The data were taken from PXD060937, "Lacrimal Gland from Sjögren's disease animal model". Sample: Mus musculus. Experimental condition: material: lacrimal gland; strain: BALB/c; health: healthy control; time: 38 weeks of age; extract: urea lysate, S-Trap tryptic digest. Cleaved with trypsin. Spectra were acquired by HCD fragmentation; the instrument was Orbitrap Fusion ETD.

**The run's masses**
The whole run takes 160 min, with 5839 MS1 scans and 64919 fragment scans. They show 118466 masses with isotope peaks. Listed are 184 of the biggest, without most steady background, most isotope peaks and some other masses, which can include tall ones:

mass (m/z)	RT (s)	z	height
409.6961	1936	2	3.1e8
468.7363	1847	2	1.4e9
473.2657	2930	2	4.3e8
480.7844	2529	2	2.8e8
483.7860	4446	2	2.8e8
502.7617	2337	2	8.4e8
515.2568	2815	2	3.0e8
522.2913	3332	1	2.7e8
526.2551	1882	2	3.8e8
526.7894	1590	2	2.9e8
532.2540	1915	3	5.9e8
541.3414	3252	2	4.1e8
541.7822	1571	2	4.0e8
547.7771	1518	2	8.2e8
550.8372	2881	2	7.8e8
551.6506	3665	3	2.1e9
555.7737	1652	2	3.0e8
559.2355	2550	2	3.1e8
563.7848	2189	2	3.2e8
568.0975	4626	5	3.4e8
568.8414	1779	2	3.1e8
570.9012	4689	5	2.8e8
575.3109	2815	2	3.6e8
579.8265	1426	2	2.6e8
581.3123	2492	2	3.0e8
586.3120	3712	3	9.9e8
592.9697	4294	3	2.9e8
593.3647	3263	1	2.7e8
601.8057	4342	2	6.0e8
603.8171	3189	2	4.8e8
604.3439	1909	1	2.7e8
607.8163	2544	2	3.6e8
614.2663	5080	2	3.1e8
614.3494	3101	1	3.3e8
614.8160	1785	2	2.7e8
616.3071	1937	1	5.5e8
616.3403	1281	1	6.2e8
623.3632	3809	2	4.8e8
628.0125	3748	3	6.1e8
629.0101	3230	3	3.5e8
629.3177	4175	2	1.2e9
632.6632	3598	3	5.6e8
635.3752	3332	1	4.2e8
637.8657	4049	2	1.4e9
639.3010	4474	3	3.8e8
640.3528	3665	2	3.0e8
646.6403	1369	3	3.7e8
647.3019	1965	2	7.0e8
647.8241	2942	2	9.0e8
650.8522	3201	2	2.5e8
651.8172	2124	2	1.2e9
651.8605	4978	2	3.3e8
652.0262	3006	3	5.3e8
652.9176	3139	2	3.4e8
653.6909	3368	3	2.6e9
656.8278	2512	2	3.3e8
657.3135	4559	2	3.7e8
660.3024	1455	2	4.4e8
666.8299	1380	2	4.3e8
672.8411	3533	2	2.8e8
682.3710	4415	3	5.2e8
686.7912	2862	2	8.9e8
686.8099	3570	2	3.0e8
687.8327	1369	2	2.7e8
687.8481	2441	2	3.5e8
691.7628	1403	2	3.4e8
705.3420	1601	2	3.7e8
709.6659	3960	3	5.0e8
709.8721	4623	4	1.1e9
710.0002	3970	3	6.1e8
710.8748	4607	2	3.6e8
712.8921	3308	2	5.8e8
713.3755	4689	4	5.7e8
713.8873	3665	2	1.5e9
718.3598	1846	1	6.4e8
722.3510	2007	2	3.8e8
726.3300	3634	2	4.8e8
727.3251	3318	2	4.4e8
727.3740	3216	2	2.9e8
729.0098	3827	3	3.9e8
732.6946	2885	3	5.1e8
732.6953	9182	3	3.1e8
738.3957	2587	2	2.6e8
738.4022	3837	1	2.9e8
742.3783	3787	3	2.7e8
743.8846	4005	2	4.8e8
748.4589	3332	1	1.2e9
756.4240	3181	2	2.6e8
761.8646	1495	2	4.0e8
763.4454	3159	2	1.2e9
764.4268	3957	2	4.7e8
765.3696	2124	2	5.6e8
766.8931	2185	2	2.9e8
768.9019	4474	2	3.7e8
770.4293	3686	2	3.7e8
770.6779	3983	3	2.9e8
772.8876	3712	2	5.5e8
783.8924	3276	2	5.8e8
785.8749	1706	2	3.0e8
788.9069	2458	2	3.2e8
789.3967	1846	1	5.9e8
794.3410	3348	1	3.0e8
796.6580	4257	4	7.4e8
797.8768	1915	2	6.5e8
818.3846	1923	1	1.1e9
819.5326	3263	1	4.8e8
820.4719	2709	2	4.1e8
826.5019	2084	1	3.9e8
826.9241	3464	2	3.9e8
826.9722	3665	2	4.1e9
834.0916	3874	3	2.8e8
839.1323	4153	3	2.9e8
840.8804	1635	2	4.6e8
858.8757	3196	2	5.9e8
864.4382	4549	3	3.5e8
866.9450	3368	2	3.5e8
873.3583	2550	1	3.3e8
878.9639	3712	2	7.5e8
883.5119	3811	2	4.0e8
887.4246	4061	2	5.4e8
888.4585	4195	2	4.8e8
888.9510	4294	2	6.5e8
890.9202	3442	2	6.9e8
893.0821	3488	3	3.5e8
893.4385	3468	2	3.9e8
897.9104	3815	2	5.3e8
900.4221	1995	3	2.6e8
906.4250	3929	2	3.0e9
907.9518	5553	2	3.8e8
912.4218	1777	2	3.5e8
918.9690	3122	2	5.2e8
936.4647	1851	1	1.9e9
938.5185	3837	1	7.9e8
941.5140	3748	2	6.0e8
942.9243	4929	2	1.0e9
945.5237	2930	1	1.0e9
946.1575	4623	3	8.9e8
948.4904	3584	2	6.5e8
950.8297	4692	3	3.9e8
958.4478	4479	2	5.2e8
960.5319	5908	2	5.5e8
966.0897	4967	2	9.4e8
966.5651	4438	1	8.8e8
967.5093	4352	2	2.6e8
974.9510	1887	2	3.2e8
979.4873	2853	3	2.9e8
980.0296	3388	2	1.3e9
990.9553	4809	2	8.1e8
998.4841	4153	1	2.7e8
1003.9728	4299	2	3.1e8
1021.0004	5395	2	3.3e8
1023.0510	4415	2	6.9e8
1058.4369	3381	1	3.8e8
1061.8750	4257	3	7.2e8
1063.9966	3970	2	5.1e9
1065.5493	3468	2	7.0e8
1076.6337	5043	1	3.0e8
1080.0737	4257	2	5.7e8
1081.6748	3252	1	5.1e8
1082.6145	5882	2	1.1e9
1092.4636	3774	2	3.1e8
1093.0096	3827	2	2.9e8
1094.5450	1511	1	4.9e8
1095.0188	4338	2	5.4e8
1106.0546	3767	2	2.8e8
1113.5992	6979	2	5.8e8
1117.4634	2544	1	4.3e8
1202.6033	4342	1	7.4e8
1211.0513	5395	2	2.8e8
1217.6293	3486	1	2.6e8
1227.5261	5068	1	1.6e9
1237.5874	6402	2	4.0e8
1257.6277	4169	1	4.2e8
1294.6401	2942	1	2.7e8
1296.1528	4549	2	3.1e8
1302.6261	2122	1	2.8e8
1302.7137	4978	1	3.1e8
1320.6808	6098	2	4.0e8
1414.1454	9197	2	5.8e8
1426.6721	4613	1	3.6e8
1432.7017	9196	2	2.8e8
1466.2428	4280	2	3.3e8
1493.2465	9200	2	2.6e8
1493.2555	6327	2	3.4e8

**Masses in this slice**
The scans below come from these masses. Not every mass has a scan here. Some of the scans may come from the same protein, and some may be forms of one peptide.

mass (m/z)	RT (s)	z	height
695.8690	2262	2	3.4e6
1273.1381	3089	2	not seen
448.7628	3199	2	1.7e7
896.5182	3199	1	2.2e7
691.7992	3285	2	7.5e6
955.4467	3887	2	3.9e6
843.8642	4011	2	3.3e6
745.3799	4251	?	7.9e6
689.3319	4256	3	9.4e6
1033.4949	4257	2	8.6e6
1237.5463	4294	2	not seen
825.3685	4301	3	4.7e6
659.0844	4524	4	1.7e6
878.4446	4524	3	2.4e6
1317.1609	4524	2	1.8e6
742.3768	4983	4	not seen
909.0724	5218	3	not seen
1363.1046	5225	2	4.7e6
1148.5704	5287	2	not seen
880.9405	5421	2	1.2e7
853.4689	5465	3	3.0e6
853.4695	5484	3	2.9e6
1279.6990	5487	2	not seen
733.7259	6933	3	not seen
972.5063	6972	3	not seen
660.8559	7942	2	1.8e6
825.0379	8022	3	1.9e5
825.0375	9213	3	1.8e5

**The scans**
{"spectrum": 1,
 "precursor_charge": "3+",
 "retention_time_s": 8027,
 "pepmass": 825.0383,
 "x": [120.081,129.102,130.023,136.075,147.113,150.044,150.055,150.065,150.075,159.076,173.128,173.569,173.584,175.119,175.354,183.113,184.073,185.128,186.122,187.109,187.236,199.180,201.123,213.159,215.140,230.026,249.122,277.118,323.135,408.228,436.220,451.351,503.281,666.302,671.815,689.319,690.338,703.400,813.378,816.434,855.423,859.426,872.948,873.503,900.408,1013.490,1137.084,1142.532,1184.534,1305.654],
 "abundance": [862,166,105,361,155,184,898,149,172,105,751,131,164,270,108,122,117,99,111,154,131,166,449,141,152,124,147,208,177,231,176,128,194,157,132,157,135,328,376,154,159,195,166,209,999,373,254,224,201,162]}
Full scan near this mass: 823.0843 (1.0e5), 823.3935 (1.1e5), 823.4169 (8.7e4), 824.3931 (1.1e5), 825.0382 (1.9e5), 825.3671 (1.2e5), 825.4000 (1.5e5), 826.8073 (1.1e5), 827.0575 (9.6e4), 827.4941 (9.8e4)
Peak identities: 900.408 = y7, 120.081 = imm(F), 813.378 = y6, 1013.490 = y8, 175.119 = y1, 1142.532 = y9, 323.135 = b3-H2O, 436.220 = b4-H2O, 666.302 = y5, 186.122 = y3-H2O++
Top candidate: EPNISADLNDDFEISFC(mmts)QTIR
Reliability: highly likely, 90%
Other contenders: none in contention
Source protein: Exocrine gland secreted peptide 16 (Esp16, A8R0U9)

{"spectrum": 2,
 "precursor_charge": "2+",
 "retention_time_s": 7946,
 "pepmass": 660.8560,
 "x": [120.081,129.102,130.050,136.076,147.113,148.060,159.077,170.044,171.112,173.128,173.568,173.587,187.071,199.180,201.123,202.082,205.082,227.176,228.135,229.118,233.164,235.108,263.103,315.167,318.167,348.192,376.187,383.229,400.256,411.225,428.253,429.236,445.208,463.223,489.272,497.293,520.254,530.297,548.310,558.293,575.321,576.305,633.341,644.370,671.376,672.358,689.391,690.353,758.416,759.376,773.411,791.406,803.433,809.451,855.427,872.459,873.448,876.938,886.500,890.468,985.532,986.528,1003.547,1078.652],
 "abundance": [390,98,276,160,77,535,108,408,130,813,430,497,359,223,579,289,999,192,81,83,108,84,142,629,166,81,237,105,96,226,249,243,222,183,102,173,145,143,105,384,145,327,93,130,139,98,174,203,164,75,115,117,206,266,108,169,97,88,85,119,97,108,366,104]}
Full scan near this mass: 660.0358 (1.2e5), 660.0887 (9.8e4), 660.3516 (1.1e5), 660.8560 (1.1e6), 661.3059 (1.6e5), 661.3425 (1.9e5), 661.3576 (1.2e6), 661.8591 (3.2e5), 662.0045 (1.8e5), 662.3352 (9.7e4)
Peak identities: 205.082 = y2, 173.128 = a2, 315.167 = ISN internal, 201.123 = b2, 148.060 = y1, 120.081 = imm(F), 558.293 = b5-H2O, 1003.547 = b9, 187.071 = y2-H2O, 576.305 = b5, 202.082 = SN internal, 130.050 = y1-H2O, 428.253 = ISNL internal, 429.236 = b4, 376.187 = LDF internal, 411.225 = b4-H2O, 199.180 = IL-CO internal, 227.176 = IL internal, 463.223 = DFIS internal, 689.391 = b6, 872.459 = b8-H2O, 318.167 = y3, 758.416 = b7-H2O, 263.103 = DF internal, 671.376 = b6-H2O, 171.112 = LG internal, 890.468 = b8, 986.528 = b9-NH3, 548.310 = a5, 489.272 = ILDF internal, 985.532 = b9-H2O, 873.448 = b8-NH3, 235.108 = DF-CO internal, 229.118 = LD internal, 228.135 = NL internal, 348.192 = FIS internal
Top candidate: SILDFISNLLGE
Reliability: almost certain, 99%
Other contenders: none in contention
Source protein: ABPBG12 (Scgb2b12, S4R2L0)

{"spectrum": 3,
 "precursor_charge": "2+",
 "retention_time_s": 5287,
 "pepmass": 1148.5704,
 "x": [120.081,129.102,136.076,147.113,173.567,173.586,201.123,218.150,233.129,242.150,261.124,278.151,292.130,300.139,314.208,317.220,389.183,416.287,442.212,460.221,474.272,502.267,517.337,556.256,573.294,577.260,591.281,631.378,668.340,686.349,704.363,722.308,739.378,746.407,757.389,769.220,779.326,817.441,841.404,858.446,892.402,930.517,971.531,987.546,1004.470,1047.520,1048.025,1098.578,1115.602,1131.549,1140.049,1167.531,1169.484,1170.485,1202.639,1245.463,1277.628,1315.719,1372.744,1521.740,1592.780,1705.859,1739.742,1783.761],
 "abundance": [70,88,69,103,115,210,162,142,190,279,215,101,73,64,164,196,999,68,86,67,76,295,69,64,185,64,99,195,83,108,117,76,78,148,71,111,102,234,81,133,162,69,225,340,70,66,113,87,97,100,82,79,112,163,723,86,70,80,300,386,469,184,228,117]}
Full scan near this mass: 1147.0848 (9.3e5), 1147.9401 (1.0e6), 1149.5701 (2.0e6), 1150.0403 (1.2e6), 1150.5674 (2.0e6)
Peak identities: 389.183 = PYQ internal, 1202.639 = y12, 1592.780 = y16, 1521.740 = y15, 987.546 = y10, 1372.744 = y14, 502.267 = PYQI internal, 242.150 = QI internal, 817.441 = y8, 261.124 = PY internal, 317.220 = y3, 631.378 = y6, 233.129 = PY-CO internal, 1705.859 = y17, 201.123 = y2-NH3, 746.407 = y7, 218.150 = y2, 704.363 = b6, 1048.025 = y20++ isotope, 686.349 = b6-H2O, 147.113 = y1, 591.281 = b5, 1115.602 = y11, 129.102 = y1-H2O, 1098.578 = y11-NH3, 1140.049 = parent-NH3++, 1315.719 = y13, 292.130 = YQ internal, 757.389 = b7-H2O, 517.337 = y5, 930.517 = y9, 136.076 = imm(Y), 416.287 = y4, 1047.520 = y20++
Top candidate: TTPYQIAC(mmts)GISQGLADNTVVAK
Reliability: almost certain, 99%
Other contenders: none in contention
Source protein: Threonine--tRNA ligase 1, cytoplasmic (Tars1, Q9D0R2)

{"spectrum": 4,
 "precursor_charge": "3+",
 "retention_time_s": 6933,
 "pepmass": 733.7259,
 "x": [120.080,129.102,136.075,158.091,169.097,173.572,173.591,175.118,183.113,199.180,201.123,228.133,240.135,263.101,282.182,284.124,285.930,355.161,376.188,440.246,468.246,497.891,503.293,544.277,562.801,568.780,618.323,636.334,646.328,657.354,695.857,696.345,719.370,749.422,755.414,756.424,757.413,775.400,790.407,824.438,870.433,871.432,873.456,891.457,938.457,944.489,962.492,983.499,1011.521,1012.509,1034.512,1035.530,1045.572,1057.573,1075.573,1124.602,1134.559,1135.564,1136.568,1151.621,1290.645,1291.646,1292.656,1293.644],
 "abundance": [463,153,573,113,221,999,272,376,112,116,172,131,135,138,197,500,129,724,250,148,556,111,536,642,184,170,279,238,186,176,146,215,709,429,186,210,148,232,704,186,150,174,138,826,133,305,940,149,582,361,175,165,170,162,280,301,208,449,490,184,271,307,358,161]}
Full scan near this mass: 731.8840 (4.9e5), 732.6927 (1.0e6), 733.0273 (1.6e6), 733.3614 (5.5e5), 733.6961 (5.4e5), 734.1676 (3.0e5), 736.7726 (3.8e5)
Peak identities: 962.492 = y9, 891.457 = y8, 355.161 = b4, 719.370 = y6, 790.407 = y7, 544.277 = PALFD internal, 1011.521 = b10, 468.246 = b5, 503.293 = y4, 284.124 = b3, 120.080 = imm(F), 749.422 = b8, 175.118 = y1, 944.489 = y9-H2O, 1124.602 = b11, 1075.573 = y10, 618.323 = y5, 376.188 = LFD internal, 636.334 = b7, 169.097 = PA internal, 282.182 = ALP internal, 1057.573 = y10-H2O, 263.101 = FD internal, 240.135 = PAA internal, 158.091 = y1-NH3
Top candidate: DPAALPALFDLLATATDSQIR
Reliability: almost certain, 99%
Other contenders: none in contention
Source protein: Importin-4 (Ipo4, Q8VI75)

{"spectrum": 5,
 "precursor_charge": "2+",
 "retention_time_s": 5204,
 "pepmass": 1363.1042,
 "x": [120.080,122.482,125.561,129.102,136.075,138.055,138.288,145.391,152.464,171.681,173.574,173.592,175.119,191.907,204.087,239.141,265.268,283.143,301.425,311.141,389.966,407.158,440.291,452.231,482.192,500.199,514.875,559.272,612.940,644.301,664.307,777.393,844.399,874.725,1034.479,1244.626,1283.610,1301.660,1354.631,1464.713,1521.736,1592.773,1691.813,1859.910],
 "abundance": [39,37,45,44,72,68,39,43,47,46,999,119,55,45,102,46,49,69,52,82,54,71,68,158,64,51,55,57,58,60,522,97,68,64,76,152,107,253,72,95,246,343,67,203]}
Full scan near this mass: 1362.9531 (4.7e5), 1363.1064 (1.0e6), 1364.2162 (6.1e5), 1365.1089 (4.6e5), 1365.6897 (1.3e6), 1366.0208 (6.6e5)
Peak identities: 664.307 = y5, 1592.773 = y14, 1301.660 = y11, 1521.736 = y13, 1859.910 = y17, 452.231 = y3, 1244.626 = y10, 777.393 = y6, 1464.713 = y12, 311.141 = b2, 1034.479 = y8, 136.075 = imm(Y), 407.158 = YDQ internal, 283.143 = a2, 1691.813 = y15, 175.119 = y1, 120.080 = imm(F)
Top candidate: YFYDQC(mmts)PAVAGYGPIEQLPDYNR
Reliability: almost certain, 99%
Other contenders: none in contention
Source protein: Cytochrome b-c1 complex subunit 1, mitochondrial (Uqcrc1, Q9CZ13)

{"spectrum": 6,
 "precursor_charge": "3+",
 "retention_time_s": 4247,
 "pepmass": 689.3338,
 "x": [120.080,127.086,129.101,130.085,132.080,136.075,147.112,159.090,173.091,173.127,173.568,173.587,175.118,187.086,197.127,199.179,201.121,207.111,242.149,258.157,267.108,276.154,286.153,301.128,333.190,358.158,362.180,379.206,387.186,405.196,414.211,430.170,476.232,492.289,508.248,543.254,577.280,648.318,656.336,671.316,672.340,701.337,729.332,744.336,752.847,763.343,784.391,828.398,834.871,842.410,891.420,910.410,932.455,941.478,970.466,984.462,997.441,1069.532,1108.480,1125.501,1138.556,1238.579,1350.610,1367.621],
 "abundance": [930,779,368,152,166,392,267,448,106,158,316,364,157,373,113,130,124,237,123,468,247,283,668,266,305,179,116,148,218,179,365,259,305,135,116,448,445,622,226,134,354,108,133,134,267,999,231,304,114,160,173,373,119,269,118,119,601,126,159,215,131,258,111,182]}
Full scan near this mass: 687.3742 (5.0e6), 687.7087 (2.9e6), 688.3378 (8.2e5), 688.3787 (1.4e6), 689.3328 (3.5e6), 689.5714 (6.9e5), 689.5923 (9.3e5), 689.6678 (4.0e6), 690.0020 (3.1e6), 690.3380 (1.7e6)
Peak identities: 763.343 = y7, 120.080 = imm(F), 286.153 = b2, 648.318 = y6, 997.441 = y9, 258.157 = a2, 159.090 = imm(W), 543.254 = LYHE internal, 577.280 = y5, 136.075 = imm(Y), 910.410 = y8, 129.101 = y1-H2O, 414.211 = LYH internal, 476.232 = y4, 828.398 = b6, 276.154 = y2, 941.478 = b7, 147.112 = y1, 752.847 = y13++, 301.128 = YH internal, 430.170 = YHE internal, 1238.579 = y11, 267.108 = HE internal, 387.186 = y3-H2O, 1125.501 = y10, 1367.621 = y12, 405.196 = y3, 1108.480 = y10-NH3, 130.085 = y1-NH3, 744.336 = y13-NH3++, 1138.556 = b9-H2O, 1069.532 = b8, 242.149 = LQ internal, 508.248 = HELQ internal, 1350.610 = y12-NH3, 173.091 = AT internal
Top candidate: VWLYHELQSFDATAEEK
Reliability: almost certain, 99%
Other contenders: none in contention
Source protein: ABPBG12 (Scgb2b12, S4R2L0)

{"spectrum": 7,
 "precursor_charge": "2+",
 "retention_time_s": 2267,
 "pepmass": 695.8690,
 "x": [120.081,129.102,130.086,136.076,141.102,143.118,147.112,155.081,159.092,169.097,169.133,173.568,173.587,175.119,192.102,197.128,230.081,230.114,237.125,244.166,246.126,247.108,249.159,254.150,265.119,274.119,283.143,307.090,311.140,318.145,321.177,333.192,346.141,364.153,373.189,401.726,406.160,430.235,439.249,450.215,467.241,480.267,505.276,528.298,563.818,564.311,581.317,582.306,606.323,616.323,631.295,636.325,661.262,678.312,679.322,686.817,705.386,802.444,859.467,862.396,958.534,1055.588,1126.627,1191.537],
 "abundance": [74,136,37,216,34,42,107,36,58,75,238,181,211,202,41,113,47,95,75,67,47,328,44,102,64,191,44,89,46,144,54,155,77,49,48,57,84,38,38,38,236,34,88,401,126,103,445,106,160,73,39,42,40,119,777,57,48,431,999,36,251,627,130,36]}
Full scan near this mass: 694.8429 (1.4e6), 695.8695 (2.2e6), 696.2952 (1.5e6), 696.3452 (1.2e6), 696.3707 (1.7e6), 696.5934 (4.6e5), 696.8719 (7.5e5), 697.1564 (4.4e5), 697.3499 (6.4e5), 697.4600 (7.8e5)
Peak identities: 859.467 = y9, 1055.588 = y11, 802.444 = y8, 528.298 = y11++, 247.108 = b2-H2O, 958.534 = y10, 169.133 = PV-CO internal, 136.076 = imm(Y), 175.119 = y1, 606.323 = y6, 333.192 = y3, 318.145 = b3-H2O, 1126.627 = y12, 563.818 = y12++, 197.128 = PV internal, 254.150 = PVG internal, 230.114 = ASA internal, 505.276 = y5, 169.097 = AP internal, 237.125 = a2, 265.119 = b2, 401.726 = y8++, 705.386 = y7, 430.235 = y9++, 155.081 = GP internal, 141.102 = AP-CO internal
Top candidate: YTAPVGPVTTASAR
Reliability: almost certain, 99%
Other contenders: none in contention
Source protein: Keratin-associated protein (Krtap11-1, E9Q2E9) (or a close relative), a common contaminant

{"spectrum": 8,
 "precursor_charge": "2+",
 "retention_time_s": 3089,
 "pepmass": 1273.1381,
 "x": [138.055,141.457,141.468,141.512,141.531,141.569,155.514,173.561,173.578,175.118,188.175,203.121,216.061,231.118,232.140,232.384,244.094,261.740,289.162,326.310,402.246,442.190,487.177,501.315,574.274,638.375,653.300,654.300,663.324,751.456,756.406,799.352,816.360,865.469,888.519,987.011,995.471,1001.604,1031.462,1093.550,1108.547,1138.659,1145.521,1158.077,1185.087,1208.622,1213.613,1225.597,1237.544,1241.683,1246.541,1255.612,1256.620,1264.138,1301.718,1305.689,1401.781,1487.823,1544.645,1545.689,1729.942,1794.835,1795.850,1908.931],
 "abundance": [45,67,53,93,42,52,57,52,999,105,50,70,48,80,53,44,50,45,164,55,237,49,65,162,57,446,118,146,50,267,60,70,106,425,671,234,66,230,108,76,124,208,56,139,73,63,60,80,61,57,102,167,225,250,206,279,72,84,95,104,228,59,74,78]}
Peak identities: 888.519 = y8, 638.375 = y6, 865.469 = y16++, 751.456 = y7, 1264.138 = parent-H2O++, 402.246 = y4, 987.011 = y19++, 1001.604 = y9, 1729.942 = y16, 1138.659 = y10, 1301.718 = y11, 289.162 = y3, 501.315 = y5, 1158.077 = y22++, 1108.547 = y21++, 816.360 = b8, 175.118 = y1, 1487.823 = y13, 231.118 = b2, 1795.850 = b17 isotope, 203.121 = a2, 1794.835 = b17, 232.140 = y2, 244.094 = NE internal
Top candidate: MVVNEGADGGQSVYHIHLHVLGGR
Reliability: almost certain, 99%
Other contenders: none in contention
Source protein: Adenosine 5'-monophosphoramidase HINT1 (Hint1, P70349)

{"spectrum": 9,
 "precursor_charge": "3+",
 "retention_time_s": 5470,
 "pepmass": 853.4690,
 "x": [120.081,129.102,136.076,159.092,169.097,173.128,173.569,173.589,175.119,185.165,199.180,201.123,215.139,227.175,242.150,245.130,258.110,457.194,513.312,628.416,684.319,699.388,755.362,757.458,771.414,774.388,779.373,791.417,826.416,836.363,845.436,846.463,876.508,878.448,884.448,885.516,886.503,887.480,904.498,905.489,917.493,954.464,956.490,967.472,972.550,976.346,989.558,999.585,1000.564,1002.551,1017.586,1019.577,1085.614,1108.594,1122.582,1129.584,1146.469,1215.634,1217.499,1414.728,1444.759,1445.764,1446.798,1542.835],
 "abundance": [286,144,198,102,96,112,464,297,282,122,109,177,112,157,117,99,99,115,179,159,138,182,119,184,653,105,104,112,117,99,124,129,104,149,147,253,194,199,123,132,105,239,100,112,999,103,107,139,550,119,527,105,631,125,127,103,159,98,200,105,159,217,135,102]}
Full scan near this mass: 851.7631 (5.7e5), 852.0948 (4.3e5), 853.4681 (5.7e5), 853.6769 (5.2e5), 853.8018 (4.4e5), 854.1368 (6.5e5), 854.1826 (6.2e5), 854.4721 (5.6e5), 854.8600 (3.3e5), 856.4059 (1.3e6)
Peak identities: 972.550 = y8, 771.414 = y13++, 1000.564 = b9-NH3, 1017.586 = b9, 175.119 = y1, 885.516 = y7, 1445.764 = y12 isotope, 887.480 = b8-NH3, 757.458 = y6, 201.123 = IS internal, 1444.759 = y12, 628.416 = y5, 227.175 = LL internal, 904.498 = b8, 242.150 = QL internal, 457.194 = LPPC(mmts) internal, 791.417 = b7, 173.128 = IS-CO internal, 199.180 = LL-CO internal, 774.388 = b7-NH3, 876.508 = a8, 258.110 = QE internal
Top candidate: QQLNIHGLLPPC(mmts)IISQELQVLR
Reliability: highly likely, 90%
Other contenders: none in contention
Source protein: NADP-dependent malic enzyme (Me1, P06801)

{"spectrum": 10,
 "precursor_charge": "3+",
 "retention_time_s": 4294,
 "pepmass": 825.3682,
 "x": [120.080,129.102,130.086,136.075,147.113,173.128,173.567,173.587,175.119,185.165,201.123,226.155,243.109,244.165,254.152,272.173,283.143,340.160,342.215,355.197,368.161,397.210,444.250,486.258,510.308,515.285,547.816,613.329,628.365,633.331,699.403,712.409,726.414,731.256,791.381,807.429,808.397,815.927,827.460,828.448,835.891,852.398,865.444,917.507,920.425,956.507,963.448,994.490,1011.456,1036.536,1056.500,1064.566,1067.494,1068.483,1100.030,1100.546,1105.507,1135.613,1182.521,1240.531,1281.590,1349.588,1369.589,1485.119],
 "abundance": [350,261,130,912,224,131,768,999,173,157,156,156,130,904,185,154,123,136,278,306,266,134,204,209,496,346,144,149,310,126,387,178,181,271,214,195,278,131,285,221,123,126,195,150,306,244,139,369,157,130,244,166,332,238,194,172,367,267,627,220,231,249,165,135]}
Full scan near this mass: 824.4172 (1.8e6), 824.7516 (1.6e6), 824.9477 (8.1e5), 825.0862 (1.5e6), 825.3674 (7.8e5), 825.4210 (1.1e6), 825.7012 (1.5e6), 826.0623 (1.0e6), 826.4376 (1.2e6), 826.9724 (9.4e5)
Peak identities: 244.165 = y2, 510.308 = b6, 699.403 = y7, 994.490 = b10, 1105.507 = y10, 515.285 = y5, 628.365 = y6, 355.197 = y3-H2O, 827.460 = y8, 342.215 = b4, 731.256 = PEEEMD internal, 129.102 = y1-H2O, 1349.588 = y12, 956.507 = y9, 147.113 = y1, 1240.531 = b12, 444.250 = y4, 865.444 = b9, 254.152 = b3-NH3, 1369.589 = b13, 226.155 = y2-H2O, 130.086 = y1-NH3
Top candidate: KAAAPAPEEEMDEC(mmts)EQALAAEPK
Reliability: almost certain, 99%
Other contenders: none in contention
Source protein: Elongation factor 1-gamma (Eef1g, Q9D8N0)

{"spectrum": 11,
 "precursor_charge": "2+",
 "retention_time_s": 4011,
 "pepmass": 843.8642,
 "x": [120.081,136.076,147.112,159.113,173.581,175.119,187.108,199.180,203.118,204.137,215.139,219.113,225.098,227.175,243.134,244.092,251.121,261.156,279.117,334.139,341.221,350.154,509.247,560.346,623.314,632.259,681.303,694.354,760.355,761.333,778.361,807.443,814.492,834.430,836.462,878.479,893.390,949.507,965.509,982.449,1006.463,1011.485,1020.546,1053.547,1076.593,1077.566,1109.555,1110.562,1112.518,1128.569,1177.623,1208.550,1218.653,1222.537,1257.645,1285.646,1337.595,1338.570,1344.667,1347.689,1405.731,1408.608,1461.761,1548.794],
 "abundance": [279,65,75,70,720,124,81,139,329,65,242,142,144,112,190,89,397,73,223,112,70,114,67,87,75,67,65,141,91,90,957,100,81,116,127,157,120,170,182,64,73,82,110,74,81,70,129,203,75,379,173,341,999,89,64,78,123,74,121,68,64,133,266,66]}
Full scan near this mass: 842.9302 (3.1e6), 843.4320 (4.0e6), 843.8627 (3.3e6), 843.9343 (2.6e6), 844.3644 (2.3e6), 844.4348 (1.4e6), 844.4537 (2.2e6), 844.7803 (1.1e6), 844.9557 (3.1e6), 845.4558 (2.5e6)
Peak identities: 778.361 = y7, 251.121 = a2, 120.081 = imm(F), 279.117 = b2, 1408.608 = y13, 1337.595 = y12, 893.390 = y8, 350.154 = b3, 760.355 = y7-H2O, 761.333 = y7-NH3, 1222.537 = y11, 147.112 = y1, 261.156 = y2, 1006.463 = y9, 681.303 = y6
Top candidate: FMADTDLDPGC(mmts)TLNK
Reliability: almost certain, 99%
Other contenders: none in contention
Source protein: Threonine--tRNA ligase 1, cytoplasmic (Tars1, Q9D0R2)
Probably co-isolated: IINEPTAAAIAYGLDR [z=2] - 175.119 = y1, 227.175 = b2, 341.221 = b3, 623.314 = y5, 694.354 = y6, 949.507 = y9, 1020.546 = y10, 1218.653 = y12, 1347.689 = y13

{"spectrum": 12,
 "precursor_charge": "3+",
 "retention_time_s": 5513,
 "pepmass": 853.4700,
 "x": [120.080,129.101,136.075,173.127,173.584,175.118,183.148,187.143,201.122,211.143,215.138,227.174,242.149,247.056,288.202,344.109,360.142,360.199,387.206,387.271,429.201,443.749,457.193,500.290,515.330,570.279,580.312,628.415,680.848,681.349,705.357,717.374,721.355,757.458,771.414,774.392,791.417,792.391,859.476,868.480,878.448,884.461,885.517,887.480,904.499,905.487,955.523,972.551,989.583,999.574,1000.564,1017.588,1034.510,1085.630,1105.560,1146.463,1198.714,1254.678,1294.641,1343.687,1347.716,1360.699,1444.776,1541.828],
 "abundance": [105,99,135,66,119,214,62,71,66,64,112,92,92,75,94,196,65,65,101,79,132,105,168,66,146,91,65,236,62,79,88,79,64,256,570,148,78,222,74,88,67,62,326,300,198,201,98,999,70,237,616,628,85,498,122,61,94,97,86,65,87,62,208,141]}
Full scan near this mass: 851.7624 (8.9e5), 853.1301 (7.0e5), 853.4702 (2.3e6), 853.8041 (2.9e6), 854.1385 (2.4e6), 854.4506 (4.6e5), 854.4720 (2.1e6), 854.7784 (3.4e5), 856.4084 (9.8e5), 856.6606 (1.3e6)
Same precursor as scan 9. The peaks in common include scan 9's b9, y1, y5, y6, y7, y8, y12 and y13++.
Peak identities: 972.551 = y8, 1017.588 = b9, 1000.564 = b9-NH3, 771.414 = y13++, 1085.630 = y9, 885.517 = y7, 887.480 = b8-NH3, 757.458 = y6, 999.574 = b9-H2O, 628.415 = y5, 175.118 = y1, 1444.776 = y12, 904.499 = b8, 344.109 = PPC(mmts) internal, 457.193 = LPPC(mmts) internal, 774.392 = b7-NH3, 515.330 = y4, 1541.828 = y13, 443.749 = b8-H2O++, 387.206 = b7-H2O++, 955.523 = y8-NH3, 1198.714 = y10, 288.202 = y2, 227.174 = LL internal, 242.149 = QL internal, 570.279 = PPC(mmts)II internal, 868.480 = y7-NH3, 1347.716 = y11, 387.271 = y3, 681.349 = b12++ isotope, 717.374 = b6-NH3, 791.417 = b7, 247.056 = PC(mmts) internal, 173.127 = IS-CO internal, 500.290 = b9-H2O++, 201.122 = IS internal, 360.142 = PC(mmts)I internal, 580.312 = b5-NH3, 211.143 = LP internal, 183.148 = LP-CO internal, 1360.699 = b12, 680.848 = b12++
Top candidate: QQLNIHGLLPPC(mmts)IISQELQVLR
Reliability: almost certain, 99%
Other contenders: none in contention
Source protein: NADP-dependent malic enzyme (Me1, P06801)

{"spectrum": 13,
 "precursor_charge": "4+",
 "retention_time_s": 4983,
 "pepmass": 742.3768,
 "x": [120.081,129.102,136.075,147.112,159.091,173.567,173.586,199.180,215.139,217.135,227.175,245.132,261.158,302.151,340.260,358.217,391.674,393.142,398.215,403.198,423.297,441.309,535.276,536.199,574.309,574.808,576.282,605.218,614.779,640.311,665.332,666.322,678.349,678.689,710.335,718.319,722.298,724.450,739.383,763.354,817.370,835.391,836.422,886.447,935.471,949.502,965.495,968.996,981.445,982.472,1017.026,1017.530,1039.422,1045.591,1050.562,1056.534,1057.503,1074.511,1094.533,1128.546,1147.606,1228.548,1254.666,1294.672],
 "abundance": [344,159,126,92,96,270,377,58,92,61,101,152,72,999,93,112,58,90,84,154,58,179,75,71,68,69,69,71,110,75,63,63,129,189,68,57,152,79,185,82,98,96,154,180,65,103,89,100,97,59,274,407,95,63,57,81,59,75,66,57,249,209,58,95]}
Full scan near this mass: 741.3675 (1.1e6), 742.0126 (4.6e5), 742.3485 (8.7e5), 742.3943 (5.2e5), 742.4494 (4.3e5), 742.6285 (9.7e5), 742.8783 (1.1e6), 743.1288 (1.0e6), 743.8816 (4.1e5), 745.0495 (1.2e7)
Peak identities: 1017.530 = y18++ isotope, 120.081 = imm(F), 1017.026 = y18++, 1147.606 = y10, 678.689 = y18+++ isotope, 129.102 = y1-H2O, 836.422 = y7, 722.298 = b7, 678.349 = y18+++, 949.502 = y8, 817.370 = b8-H2O, 835.391 = b8, 159.091 = imm(W), 1294.672 = y11, 147.112 = y1, 398.215 = y3, 535.276 = y4, 640.311 = PPASTW internal, 261.158 = y2, 574.808 = y10++ isotope, 574.309 = y10++, 666.322 = y5, 1050.562 = y9, 1128.546 = b11
Top candidate: VSFADSDIVPPASTWVFPTLGIMHHNK
Reliability: almost certain, 99%
Other contenders: none in contention
Source protein: Elongation factor 1-gamma (Eef1g, Q9D8N0)

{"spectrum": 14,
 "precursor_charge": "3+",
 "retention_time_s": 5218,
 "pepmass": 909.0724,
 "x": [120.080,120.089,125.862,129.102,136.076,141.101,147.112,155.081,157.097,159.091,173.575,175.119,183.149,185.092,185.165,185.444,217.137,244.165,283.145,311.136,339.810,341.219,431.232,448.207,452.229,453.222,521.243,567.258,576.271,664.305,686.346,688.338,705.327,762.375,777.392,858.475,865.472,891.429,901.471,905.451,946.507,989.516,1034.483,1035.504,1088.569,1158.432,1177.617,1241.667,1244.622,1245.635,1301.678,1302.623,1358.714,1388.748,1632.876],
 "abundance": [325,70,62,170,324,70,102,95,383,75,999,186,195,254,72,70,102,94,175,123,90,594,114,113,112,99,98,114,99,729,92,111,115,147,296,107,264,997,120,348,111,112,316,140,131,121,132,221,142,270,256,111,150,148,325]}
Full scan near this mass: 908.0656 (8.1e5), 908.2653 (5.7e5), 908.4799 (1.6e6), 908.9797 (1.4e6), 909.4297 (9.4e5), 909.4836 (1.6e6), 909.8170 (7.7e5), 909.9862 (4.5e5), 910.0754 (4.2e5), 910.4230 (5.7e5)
Same neutral mass as scan 5, in a different charge state and at about the same time. The peaks in common include that scan's b2, y1, y3, y5, y6, y8 and y10.
Peak identities: 664.305 = y5, 905.451 = y7, 120.080 = imm(F), 136.076 = imm(Y), 1034.483 = y8, 777.392 = y6, 175.119 = y1, 283.145 = a2, 1244.622 = y10, 311.136 = b2, 567.258 = y4, 431.232 = YGPI internal, 452.229 = y3, 453.222 = y7++
Top candidate: YFYDQC(mmts)PAVAGYGPIEQLPDYNR
Reliability: highly likely, 90%
Other contenders: none in contention
Source protein: Cytochrome b-c1 complex subunit 1, mitochondrial (Uqcrc1, Q9CZ13)

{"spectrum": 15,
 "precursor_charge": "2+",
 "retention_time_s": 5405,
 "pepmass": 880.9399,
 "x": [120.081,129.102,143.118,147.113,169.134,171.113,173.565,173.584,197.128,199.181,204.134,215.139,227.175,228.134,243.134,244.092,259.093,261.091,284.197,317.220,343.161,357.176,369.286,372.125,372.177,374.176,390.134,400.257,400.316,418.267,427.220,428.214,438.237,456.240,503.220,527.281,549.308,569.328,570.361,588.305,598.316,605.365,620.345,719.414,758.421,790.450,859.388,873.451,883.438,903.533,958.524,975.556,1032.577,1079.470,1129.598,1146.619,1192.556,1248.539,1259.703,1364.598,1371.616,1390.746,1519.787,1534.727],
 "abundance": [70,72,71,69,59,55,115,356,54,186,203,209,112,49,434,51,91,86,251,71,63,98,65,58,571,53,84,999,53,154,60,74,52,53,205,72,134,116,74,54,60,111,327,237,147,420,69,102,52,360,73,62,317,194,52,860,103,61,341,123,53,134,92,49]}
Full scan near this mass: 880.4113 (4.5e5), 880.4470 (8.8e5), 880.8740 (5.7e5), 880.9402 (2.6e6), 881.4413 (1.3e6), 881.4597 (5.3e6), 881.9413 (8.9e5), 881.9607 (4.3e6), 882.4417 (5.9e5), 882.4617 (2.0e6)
Peak identities: 400.257 = y4, 284.197 = b3, 503.220 = y10-NH3++, 204.134 = y2, 1079.470 = y11, 199.181 = a2, 758.421 = y8, 1364.598 = y14, 569.328 = b6, 227.175 = b2, 1192.556 = y12, 873.451 = y9, 570.361 = y6, 129.102 = y1-H2O, 147.113 = y1, 343.161 = GLGD internal, 1248.539 = b13, 228.134 = GLG internal
Top candidate: ILGLGDLGC(mmts)N(deam)GMGIPVGK
Reliability: almost certain, 99%
Other contenders: none in contention
Source protein: NADP-dependent malic enzyme (Me1, P06801)

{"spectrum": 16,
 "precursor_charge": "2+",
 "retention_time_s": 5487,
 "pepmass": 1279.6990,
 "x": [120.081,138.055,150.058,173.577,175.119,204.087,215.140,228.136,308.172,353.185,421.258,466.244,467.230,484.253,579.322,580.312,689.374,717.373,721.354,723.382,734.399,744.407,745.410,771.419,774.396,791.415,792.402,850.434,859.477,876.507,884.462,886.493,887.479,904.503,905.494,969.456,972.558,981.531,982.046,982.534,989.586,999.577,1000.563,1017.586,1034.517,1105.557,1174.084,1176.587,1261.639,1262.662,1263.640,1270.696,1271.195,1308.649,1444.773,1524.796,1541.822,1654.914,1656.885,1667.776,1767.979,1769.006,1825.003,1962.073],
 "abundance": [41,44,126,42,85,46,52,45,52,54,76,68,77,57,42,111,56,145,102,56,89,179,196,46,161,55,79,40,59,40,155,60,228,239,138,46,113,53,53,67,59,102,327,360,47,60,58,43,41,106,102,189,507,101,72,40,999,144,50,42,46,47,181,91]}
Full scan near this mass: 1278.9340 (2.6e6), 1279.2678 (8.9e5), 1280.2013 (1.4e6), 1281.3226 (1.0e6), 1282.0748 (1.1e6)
The same neutral mass as scan 9, in a different charge state and at about the same time. The peaks in common include scan 9's b7, b8, b9, y1, y8, y12 and y13++.
Peak identities: 1541.822 = y13, 1271.195 = parent-NH3++, 1017.586 = b9, 1000.563 = b9-NH3, 904.503 = b8, 887.479 = b8-NH3, 1270.696 = parent-H2O++, 1825.003 = y16, 774.396 = b7-NH3, 717.373 = b6-NH3, 1654.914 = y14, 972.558 = y8, 580.312 = b5-NH3, 999.577 = b9-H2O, 1962.073 = y17, 734.399 = b6, 175.119 = y1, 467.230 = b4-NH3, 421.258 = IHGL internal, 1444.773 = y12, 466.244 = b4-H2O, 886.493 = b8-H2O, 989.586 = a9, 484.253 = b4, 791.415 = b7, 353.185 = b3-NH3, 981.531 = y17++, 308.172 = IHG internal, 1656.885 = b15-NH3, 1767.979 = y15, 771.419 = y13++, 228.136 = LN internal, 579.322 = b5-H2O, 876.507 = a8, 1524.796 = y13-NH3
Top candidate: QQLNIHGLLPPC(mmts)IISQELQVLR
Reliability: highly likely, 90%
Other contenders: none in contention
Source protein: NADP-dependent malic enzyme (Me1, P06801)

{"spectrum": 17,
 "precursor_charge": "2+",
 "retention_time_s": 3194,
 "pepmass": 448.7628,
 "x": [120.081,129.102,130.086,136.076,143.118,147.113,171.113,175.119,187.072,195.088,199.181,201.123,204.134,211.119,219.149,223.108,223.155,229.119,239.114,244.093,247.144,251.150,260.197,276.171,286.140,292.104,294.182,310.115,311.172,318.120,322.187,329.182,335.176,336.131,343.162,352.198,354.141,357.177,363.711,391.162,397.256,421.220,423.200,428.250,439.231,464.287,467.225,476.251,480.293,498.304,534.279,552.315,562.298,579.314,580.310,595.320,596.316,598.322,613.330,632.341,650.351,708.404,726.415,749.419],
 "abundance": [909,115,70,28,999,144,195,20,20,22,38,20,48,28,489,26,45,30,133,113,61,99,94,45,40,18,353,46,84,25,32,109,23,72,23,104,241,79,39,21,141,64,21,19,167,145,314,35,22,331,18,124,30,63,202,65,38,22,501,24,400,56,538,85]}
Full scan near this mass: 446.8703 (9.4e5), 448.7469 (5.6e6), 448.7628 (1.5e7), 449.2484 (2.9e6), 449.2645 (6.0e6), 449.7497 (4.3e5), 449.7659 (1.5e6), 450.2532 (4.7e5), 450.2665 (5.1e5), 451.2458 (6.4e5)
Peak identities: 143.118 = a2, 726.415 = y6, 613.330 = y5, 498.304 = y4, 467.225 = LDTH internal, 354.141 = DTH internal, 171.113 = b2, 147.113 = y1, 397.256 = y3, 129.102 = y1-H2O, 352.198 = THL internal, 260.197 = y2, 336.131 = DTH-H2O internal, 130.086 = y1-NH3, 595.320 = y5-H2O, 708.404 = y6-H2O, 363.711 = y6++, 480.293 = y4-H2O
Top candidate: GLLDTHLK
Reliability: almost certain, 99%
Other contenders: none in contention
Source protein: Elongation factor 1-gamma (Eef1g, Q9D8N0)

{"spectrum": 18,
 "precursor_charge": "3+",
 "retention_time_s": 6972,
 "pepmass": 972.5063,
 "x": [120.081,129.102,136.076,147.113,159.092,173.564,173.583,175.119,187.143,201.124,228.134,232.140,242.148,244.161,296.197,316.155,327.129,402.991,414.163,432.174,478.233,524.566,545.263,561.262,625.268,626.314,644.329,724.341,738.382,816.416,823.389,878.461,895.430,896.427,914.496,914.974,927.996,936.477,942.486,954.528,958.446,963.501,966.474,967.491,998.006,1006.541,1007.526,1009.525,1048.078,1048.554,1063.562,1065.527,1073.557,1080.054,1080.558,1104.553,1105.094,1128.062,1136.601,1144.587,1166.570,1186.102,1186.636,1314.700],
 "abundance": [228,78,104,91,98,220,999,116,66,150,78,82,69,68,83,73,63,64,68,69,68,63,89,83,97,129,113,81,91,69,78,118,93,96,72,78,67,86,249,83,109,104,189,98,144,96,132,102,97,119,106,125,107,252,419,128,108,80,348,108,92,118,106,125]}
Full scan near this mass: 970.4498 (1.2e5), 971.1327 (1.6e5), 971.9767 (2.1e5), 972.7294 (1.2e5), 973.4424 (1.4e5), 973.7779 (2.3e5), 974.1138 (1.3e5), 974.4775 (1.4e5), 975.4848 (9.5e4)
Peak identities: 1080.558 = y21++ isotope, 1136.601 = y22++, 1080.054 = y21++, 942.486 = y19++, 120.081 = imm(F), 201.124 = b2, 998.006 = y20-NH3++, 626.314 = b6-H2O, 1314.700 = y12, 878.461 = y17++, 644.329 = b6, 1144.587 = y10, 1073.557 = y9, 625.268 = y5, 147.113 = y1, 545.263 = b5, 936.477 = y8, 724.341 = y6, 1128.062 = y22-NH3++, 823.389 = y7, 129.102 = y1-H2O, 316.155 = b3, 242.148 = ALG internal, 432.174 = SDQT internal, 478.233 = y4
Top candidate: LSDQTVLFQGAGEAALGIAHLVVM(ox)AMEK
Reliability: highly likely, 95%
Other contenders: LSDQTVLFQGAGEAALGIAHLVVMAM(ox)EK (less likely, 5%)
Too few site-determining ions to place the modification firmly.
Source protein: NADP-dependent malic enzyme (Me1, P06801)

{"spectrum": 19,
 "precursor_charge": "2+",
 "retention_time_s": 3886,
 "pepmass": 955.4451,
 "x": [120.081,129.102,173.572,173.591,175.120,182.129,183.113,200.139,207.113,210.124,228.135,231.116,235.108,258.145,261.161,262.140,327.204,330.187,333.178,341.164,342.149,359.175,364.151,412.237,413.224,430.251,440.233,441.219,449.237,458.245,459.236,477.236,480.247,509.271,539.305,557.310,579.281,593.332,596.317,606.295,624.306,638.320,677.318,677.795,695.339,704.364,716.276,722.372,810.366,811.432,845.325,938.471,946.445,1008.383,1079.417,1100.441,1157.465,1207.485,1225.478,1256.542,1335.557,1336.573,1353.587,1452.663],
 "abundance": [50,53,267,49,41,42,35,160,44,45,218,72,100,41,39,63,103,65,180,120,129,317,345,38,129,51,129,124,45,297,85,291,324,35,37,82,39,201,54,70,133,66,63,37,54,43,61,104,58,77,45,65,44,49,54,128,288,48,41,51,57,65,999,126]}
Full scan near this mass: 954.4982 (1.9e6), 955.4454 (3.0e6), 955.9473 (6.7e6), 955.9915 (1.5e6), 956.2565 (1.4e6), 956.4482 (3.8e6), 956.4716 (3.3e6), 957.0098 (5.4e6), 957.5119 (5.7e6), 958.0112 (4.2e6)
Peak identities: 1353.587 = y12, 364.151 = EYA internal, 359.175 = b3, 458.245 = b4, 1157.465 = y10, 228.135 = b2, 200.139 = a2, 342.149 = b3-NH3, 440.233 = b4-H2O, 1100.441 = y9, 1452.663 = y13, 441.219 = b4-NH3, 341.164 = b3-H2O, 235.108 = YA internal, 557.310 = b5, 231.116 = VM internal, 638.320 = y5, 330.187 = VMV internal, 1336.573 = y12-NH3, 1335.557 = y12-H2O, 129.102 = y1-H2O, 430.251 = a4, 1256.542 = y11, 210.124 = b2-H2O, 207.113 = YA-CO internal, 946.445 = parent-H2O++, 258.145 = y2-NH3, 539.305 = b5-H2O, 509.271 = y4
Top candidate: QVMVVPVGPTC(mmts)DEYAQK
Reliability: almost certain, 99%
Other contenders: none in contention
Source protein: Threonine--tRNA ligase 1, cytoplasmic (Tars1, Q9D0R2)

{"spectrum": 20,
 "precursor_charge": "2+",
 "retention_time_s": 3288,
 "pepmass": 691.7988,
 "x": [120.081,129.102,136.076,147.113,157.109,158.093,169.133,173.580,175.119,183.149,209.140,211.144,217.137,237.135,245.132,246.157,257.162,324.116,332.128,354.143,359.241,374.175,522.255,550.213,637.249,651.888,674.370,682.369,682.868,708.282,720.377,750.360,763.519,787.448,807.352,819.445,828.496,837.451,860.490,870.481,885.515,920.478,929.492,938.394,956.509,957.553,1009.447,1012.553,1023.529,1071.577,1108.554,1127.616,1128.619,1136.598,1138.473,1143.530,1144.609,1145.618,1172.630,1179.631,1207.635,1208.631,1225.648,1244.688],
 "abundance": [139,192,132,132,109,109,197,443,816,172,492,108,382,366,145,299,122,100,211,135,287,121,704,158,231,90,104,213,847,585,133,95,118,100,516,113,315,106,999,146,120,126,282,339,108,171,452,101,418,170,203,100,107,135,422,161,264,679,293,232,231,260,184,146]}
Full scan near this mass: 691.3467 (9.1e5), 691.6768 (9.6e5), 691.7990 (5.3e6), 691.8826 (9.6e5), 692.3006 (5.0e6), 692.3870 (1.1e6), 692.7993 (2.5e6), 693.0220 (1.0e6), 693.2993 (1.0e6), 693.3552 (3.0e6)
Peak identities: 175.119 = y1, 708.282 = y6, 807.352 = y7, 1138.473 = y10, 217.137 = a2, 938.394 = y8, 637.249 = y5, 332.128 = MEA internal, 550.213 = y4, 245.132 = b2, 374.175 = b3, 158.093 = y1-NH3, 157.109 = y1-H2O, 324.116 = y2
Top candidate: IMEAMVASPEC(mmts)R
Reliability: almost certain, 99%
Other contenders: none in contention
Source protein: ABPBG12 (Scgb2b12, S4R2L0)

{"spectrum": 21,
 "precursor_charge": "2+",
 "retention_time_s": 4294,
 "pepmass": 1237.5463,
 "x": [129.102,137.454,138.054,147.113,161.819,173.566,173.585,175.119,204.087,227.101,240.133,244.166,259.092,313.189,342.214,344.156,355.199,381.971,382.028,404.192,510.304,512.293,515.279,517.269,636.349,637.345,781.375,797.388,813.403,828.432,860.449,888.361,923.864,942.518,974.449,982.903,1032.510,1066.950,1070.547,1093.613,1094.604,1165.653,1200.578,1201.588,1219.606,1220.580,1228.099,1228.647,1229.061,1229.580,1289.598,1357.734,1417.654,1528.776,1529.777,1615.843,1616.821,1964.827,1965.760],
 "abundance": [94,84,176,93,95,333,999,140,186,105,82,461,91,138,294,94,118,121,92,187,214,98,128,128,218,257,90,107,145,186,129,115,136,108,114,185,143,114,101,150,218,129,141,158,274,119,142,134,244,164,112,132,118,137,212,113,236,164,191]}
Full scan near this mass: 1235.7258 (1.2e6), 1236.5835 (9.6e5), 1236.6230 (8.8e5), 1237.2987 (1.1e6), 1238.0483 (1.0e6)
The same neutral mass as scan 10, at another charge and at about the same time. Shared peaks include scan 10's b4, b6, y1, y2 and y5.
Peak identities: 244.166 = y2, 342.214 = b4, 510.304 = b6, 982.903 = y17++, 1964.827 = y17, 313.189 = QAL internal, 923.864 = b17++, 515.279 = y5, 355.199 = y3-H2O, 888.361 = b16++, 1066.950 = y19++, 129.102 = y1-H2O, 147.113 = y1, 240.133 = AAP internal
Top candidate: KAAAPAPEEEMDEC(mmts)EQALAAEPK
Reliability: highly likely, 90%
Other contenders: none in contention
Source protein: Elongation factor 1-gamma (Eef1g, Q9D8N0)

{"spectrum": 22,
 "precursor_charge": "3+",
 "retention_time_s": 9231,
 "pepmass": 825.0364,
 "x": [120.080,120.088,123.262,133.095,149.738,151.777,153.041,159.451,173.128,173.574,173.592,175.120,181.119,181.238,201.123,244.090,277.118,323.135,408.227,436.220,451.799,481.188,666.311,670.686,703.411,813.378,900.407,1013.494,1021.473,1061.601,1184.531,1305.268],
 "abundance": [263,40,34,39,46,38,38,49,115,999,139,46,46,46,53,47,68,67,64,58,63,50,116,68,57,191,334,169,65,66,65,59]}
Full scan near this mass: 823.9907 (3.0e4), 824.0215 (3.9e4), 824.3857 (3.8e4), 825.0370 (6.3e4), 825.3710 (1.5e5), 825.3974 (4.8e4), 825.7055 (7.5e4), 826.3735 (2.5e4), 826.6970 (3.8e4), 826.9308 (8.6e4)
The same precursor as scan 1, but 20 min later. The peaks in common include that scan's y1, y5, y6, y7 and y8.
Peak identities: 900.407 = y7, 120.080 = imm(F), 813.378 = y6, 1013.494 = y8, 666.311 = y5, 323.135 = b3-H2O, 436.220 = b4-H2O, 175.120 = y1
Top candidate: EPNISADLNDDFEISFC(mmts)QTIR
Reliability: highly likely, 90%
Other contenders: none in contention
Source protein: Exocrine gland secreted peptide 16 (Esp16, A8R0U9)

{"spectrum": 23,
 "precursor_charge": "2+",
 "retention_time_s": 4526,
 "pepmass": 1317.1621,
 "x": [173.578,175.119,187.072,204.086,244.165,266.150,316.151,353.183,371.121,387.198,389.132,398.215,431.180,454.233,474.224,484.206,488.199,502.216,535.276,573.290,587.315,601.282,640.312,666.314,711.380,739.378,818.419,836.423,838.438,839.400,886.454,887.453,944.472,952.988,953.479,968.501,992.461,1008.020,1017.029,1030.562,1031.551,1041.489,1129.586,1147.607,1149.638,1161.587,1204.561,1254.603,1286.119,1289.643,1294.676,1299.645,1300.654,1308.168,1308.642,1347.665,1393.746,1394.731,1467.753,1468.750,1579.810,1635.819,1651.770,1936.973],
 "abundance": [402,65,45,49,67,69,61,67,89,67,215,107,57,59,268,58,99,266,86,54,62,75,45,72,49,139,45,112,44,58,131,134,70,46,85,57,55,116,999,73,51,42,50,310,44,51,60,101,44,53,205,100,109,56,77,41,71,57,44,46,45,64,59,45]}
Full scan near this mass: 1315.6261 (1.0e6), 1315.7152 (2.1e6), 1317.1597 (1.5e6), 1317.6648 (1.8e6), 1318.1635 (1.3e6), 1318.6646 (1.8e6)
Relative to scan 13, the neutral mass is about 333.17 Da lighter. The peaks in common include that scan's y3, y4, y5, y7, y10, y11 and y18++. Shifted by that mass: that scan's b7 to 389.132 (b4 here), b8 to 502.216 (b5 here).
Peak identities: 1017.029 = y18++, 1147.607 = y10, 474.224 = a5, 502.216 = b5, 389.132 = b4, 1294.676 = y11, 1008.020 = y18-H2O++, 836.423 = y7, 398.215 = y3, 371.121 = b4-H2O, 535.276 = y4, 1308.642 = parent-NH3++, 601.282 = b6, 666.314 = y5, 1393.746 = y12, 266.150 = PPA internal, 353.183 = PPAS internal, 316.151 = SDI internal, 454.233 = PPAST internal, 484.206 = b5-H2O, 968.501 = y17++, 431.180 = DSDI internal, 1308.168 = parent-H2O++, 573.290 = a6, 1129.586 = y10-H2O, 1579.810 = y13, 640.312 = PPASTW internal, 187.072 = b2
Top candidate: ADSDIVPPASTWVFPTLGIMHHNK
Reliability: almost certain, 99%
Other contenders: none in contention
Source protein: Elongation factor 1-gamma (Eef1g, Q9D8N0)

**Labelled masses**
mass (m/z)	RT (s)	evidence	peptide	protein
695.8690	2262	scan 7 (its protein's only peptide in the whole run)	YTAPVGPVTTASAR	Krtap11-1 (or a close relative), a contaminant (rests on one peptide)
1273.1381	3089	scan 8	MVVNEGADGGQSVYHIHLHVLGGR	Hint1
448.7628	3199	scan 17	GLLDTHLK	Eef1g
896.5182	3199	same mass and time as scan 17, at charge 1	GLLDTHLK	Eef1g
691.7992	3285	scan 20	IMEAMVASPEC(mmts)R	Scgb2b12
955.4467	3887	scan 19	QVMVVPVGPTC(mmts)DEYAQK	Tars1
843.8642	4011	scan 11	FMADTDLDPGC(mmts)TLNK	Tars1
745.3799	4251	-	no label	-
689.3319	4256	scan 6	VWLYHELQSFDATAEEK	Scgb2b12
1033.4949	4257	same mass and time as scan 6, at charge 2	VWLYHELQSFDATAEEK	Scgb2b12
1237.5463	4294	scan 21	KAAAPAPEEEMDEC(mmts)EQALAAEPK	Eef1g
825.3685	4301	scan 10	KAAAPAPEEEMDEC(mmts)EQALAAEPK	Eef1g
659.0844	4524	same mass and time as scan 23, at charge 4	ADSDIVPPASTWVFPTLGIMHHNK	Eef1g
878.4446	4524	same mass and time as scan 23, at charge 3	ADSDIVPPASTWVFPTLGIMHHNK	Eef1g
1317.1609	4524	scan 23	ADSDIVPPASTWVFPTLGIMHHNK	Eef1g
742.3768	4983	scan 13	VSFADSDIVPPASTWVFPTLGIMHHNK	Eef1g
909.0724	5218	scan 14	YFYDQC(mmts)PAVAGYGPIEQLPDYNR	Uqcrc1
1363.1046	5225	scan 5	YFYDQC(mmts)PAVAGYGPIEQLPDYNR	Uqcrc1
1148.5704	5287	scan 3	TTPYQIAC(mmts)GISQGLADNTVVAK	Tars1
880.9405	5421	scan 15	ILGLGDLGC(mmts)N(deam)GMGIPVGK	Me1
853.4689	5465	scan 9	QQLNIHGLLPPC(mmts)IISQELQVLR	Me1
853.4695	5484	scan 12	QQLNIHGLLPPC(mmts)IISQELQVLR	Me1
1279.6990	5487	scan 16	QQLNIHGLLPPC(mmts)IISQELQVLR	Me1
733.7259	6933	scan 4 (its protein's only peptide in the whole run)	DPAALPALFDLLATATDSQIR	Ipo4 (rests on one peptide)
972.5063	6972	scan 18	LSDQTVLFQGAGEAALGIAHLVVM(ox)AMEK (site uncertain)	Me1
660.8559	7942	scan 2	SILDFISNLLGE	Scgb2b12
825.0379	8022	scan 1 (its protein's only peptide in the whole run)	EPNISADLNDDFEISFC(mmts)QTIR	Esp16 (rests on one peptide)
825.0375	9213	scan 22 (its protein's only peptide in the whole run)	EPNISADLNDDFEISFC(mmts)QTIR	Esp16 (rests on one peptide)

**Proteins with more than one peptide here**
- Scans 2, 6 and 20: 3 peptides of ABPBG12 (Scgb2b12, S4R2L0). These scans cover residues 40-56, 80-91 and 101-112 of its 112 residues.
- Scans 3, 11 and 19: 3 peptides of Threonine--tRNA ligase 1, cytoplasmic (Tars1, Q9D0R2). These scans cover residues 99-120, 619-635 and 645-659 of its 722 residues.
- Scans 9, 12, 15, 16 and 18: 3 peptides of NADP-dependent malic enzyme (Me1, P06801). These scans cover residues 36-57, 156-173 and 292-319 of its 572 residues.
- Scans 10, 13, 17, 21 and 23: 4 peptides of Elongation factor 1-gamma (Eef1g, Q9D8N0). These scans cover residues 99-125, 140-147 and 253-275 of its 437 residues.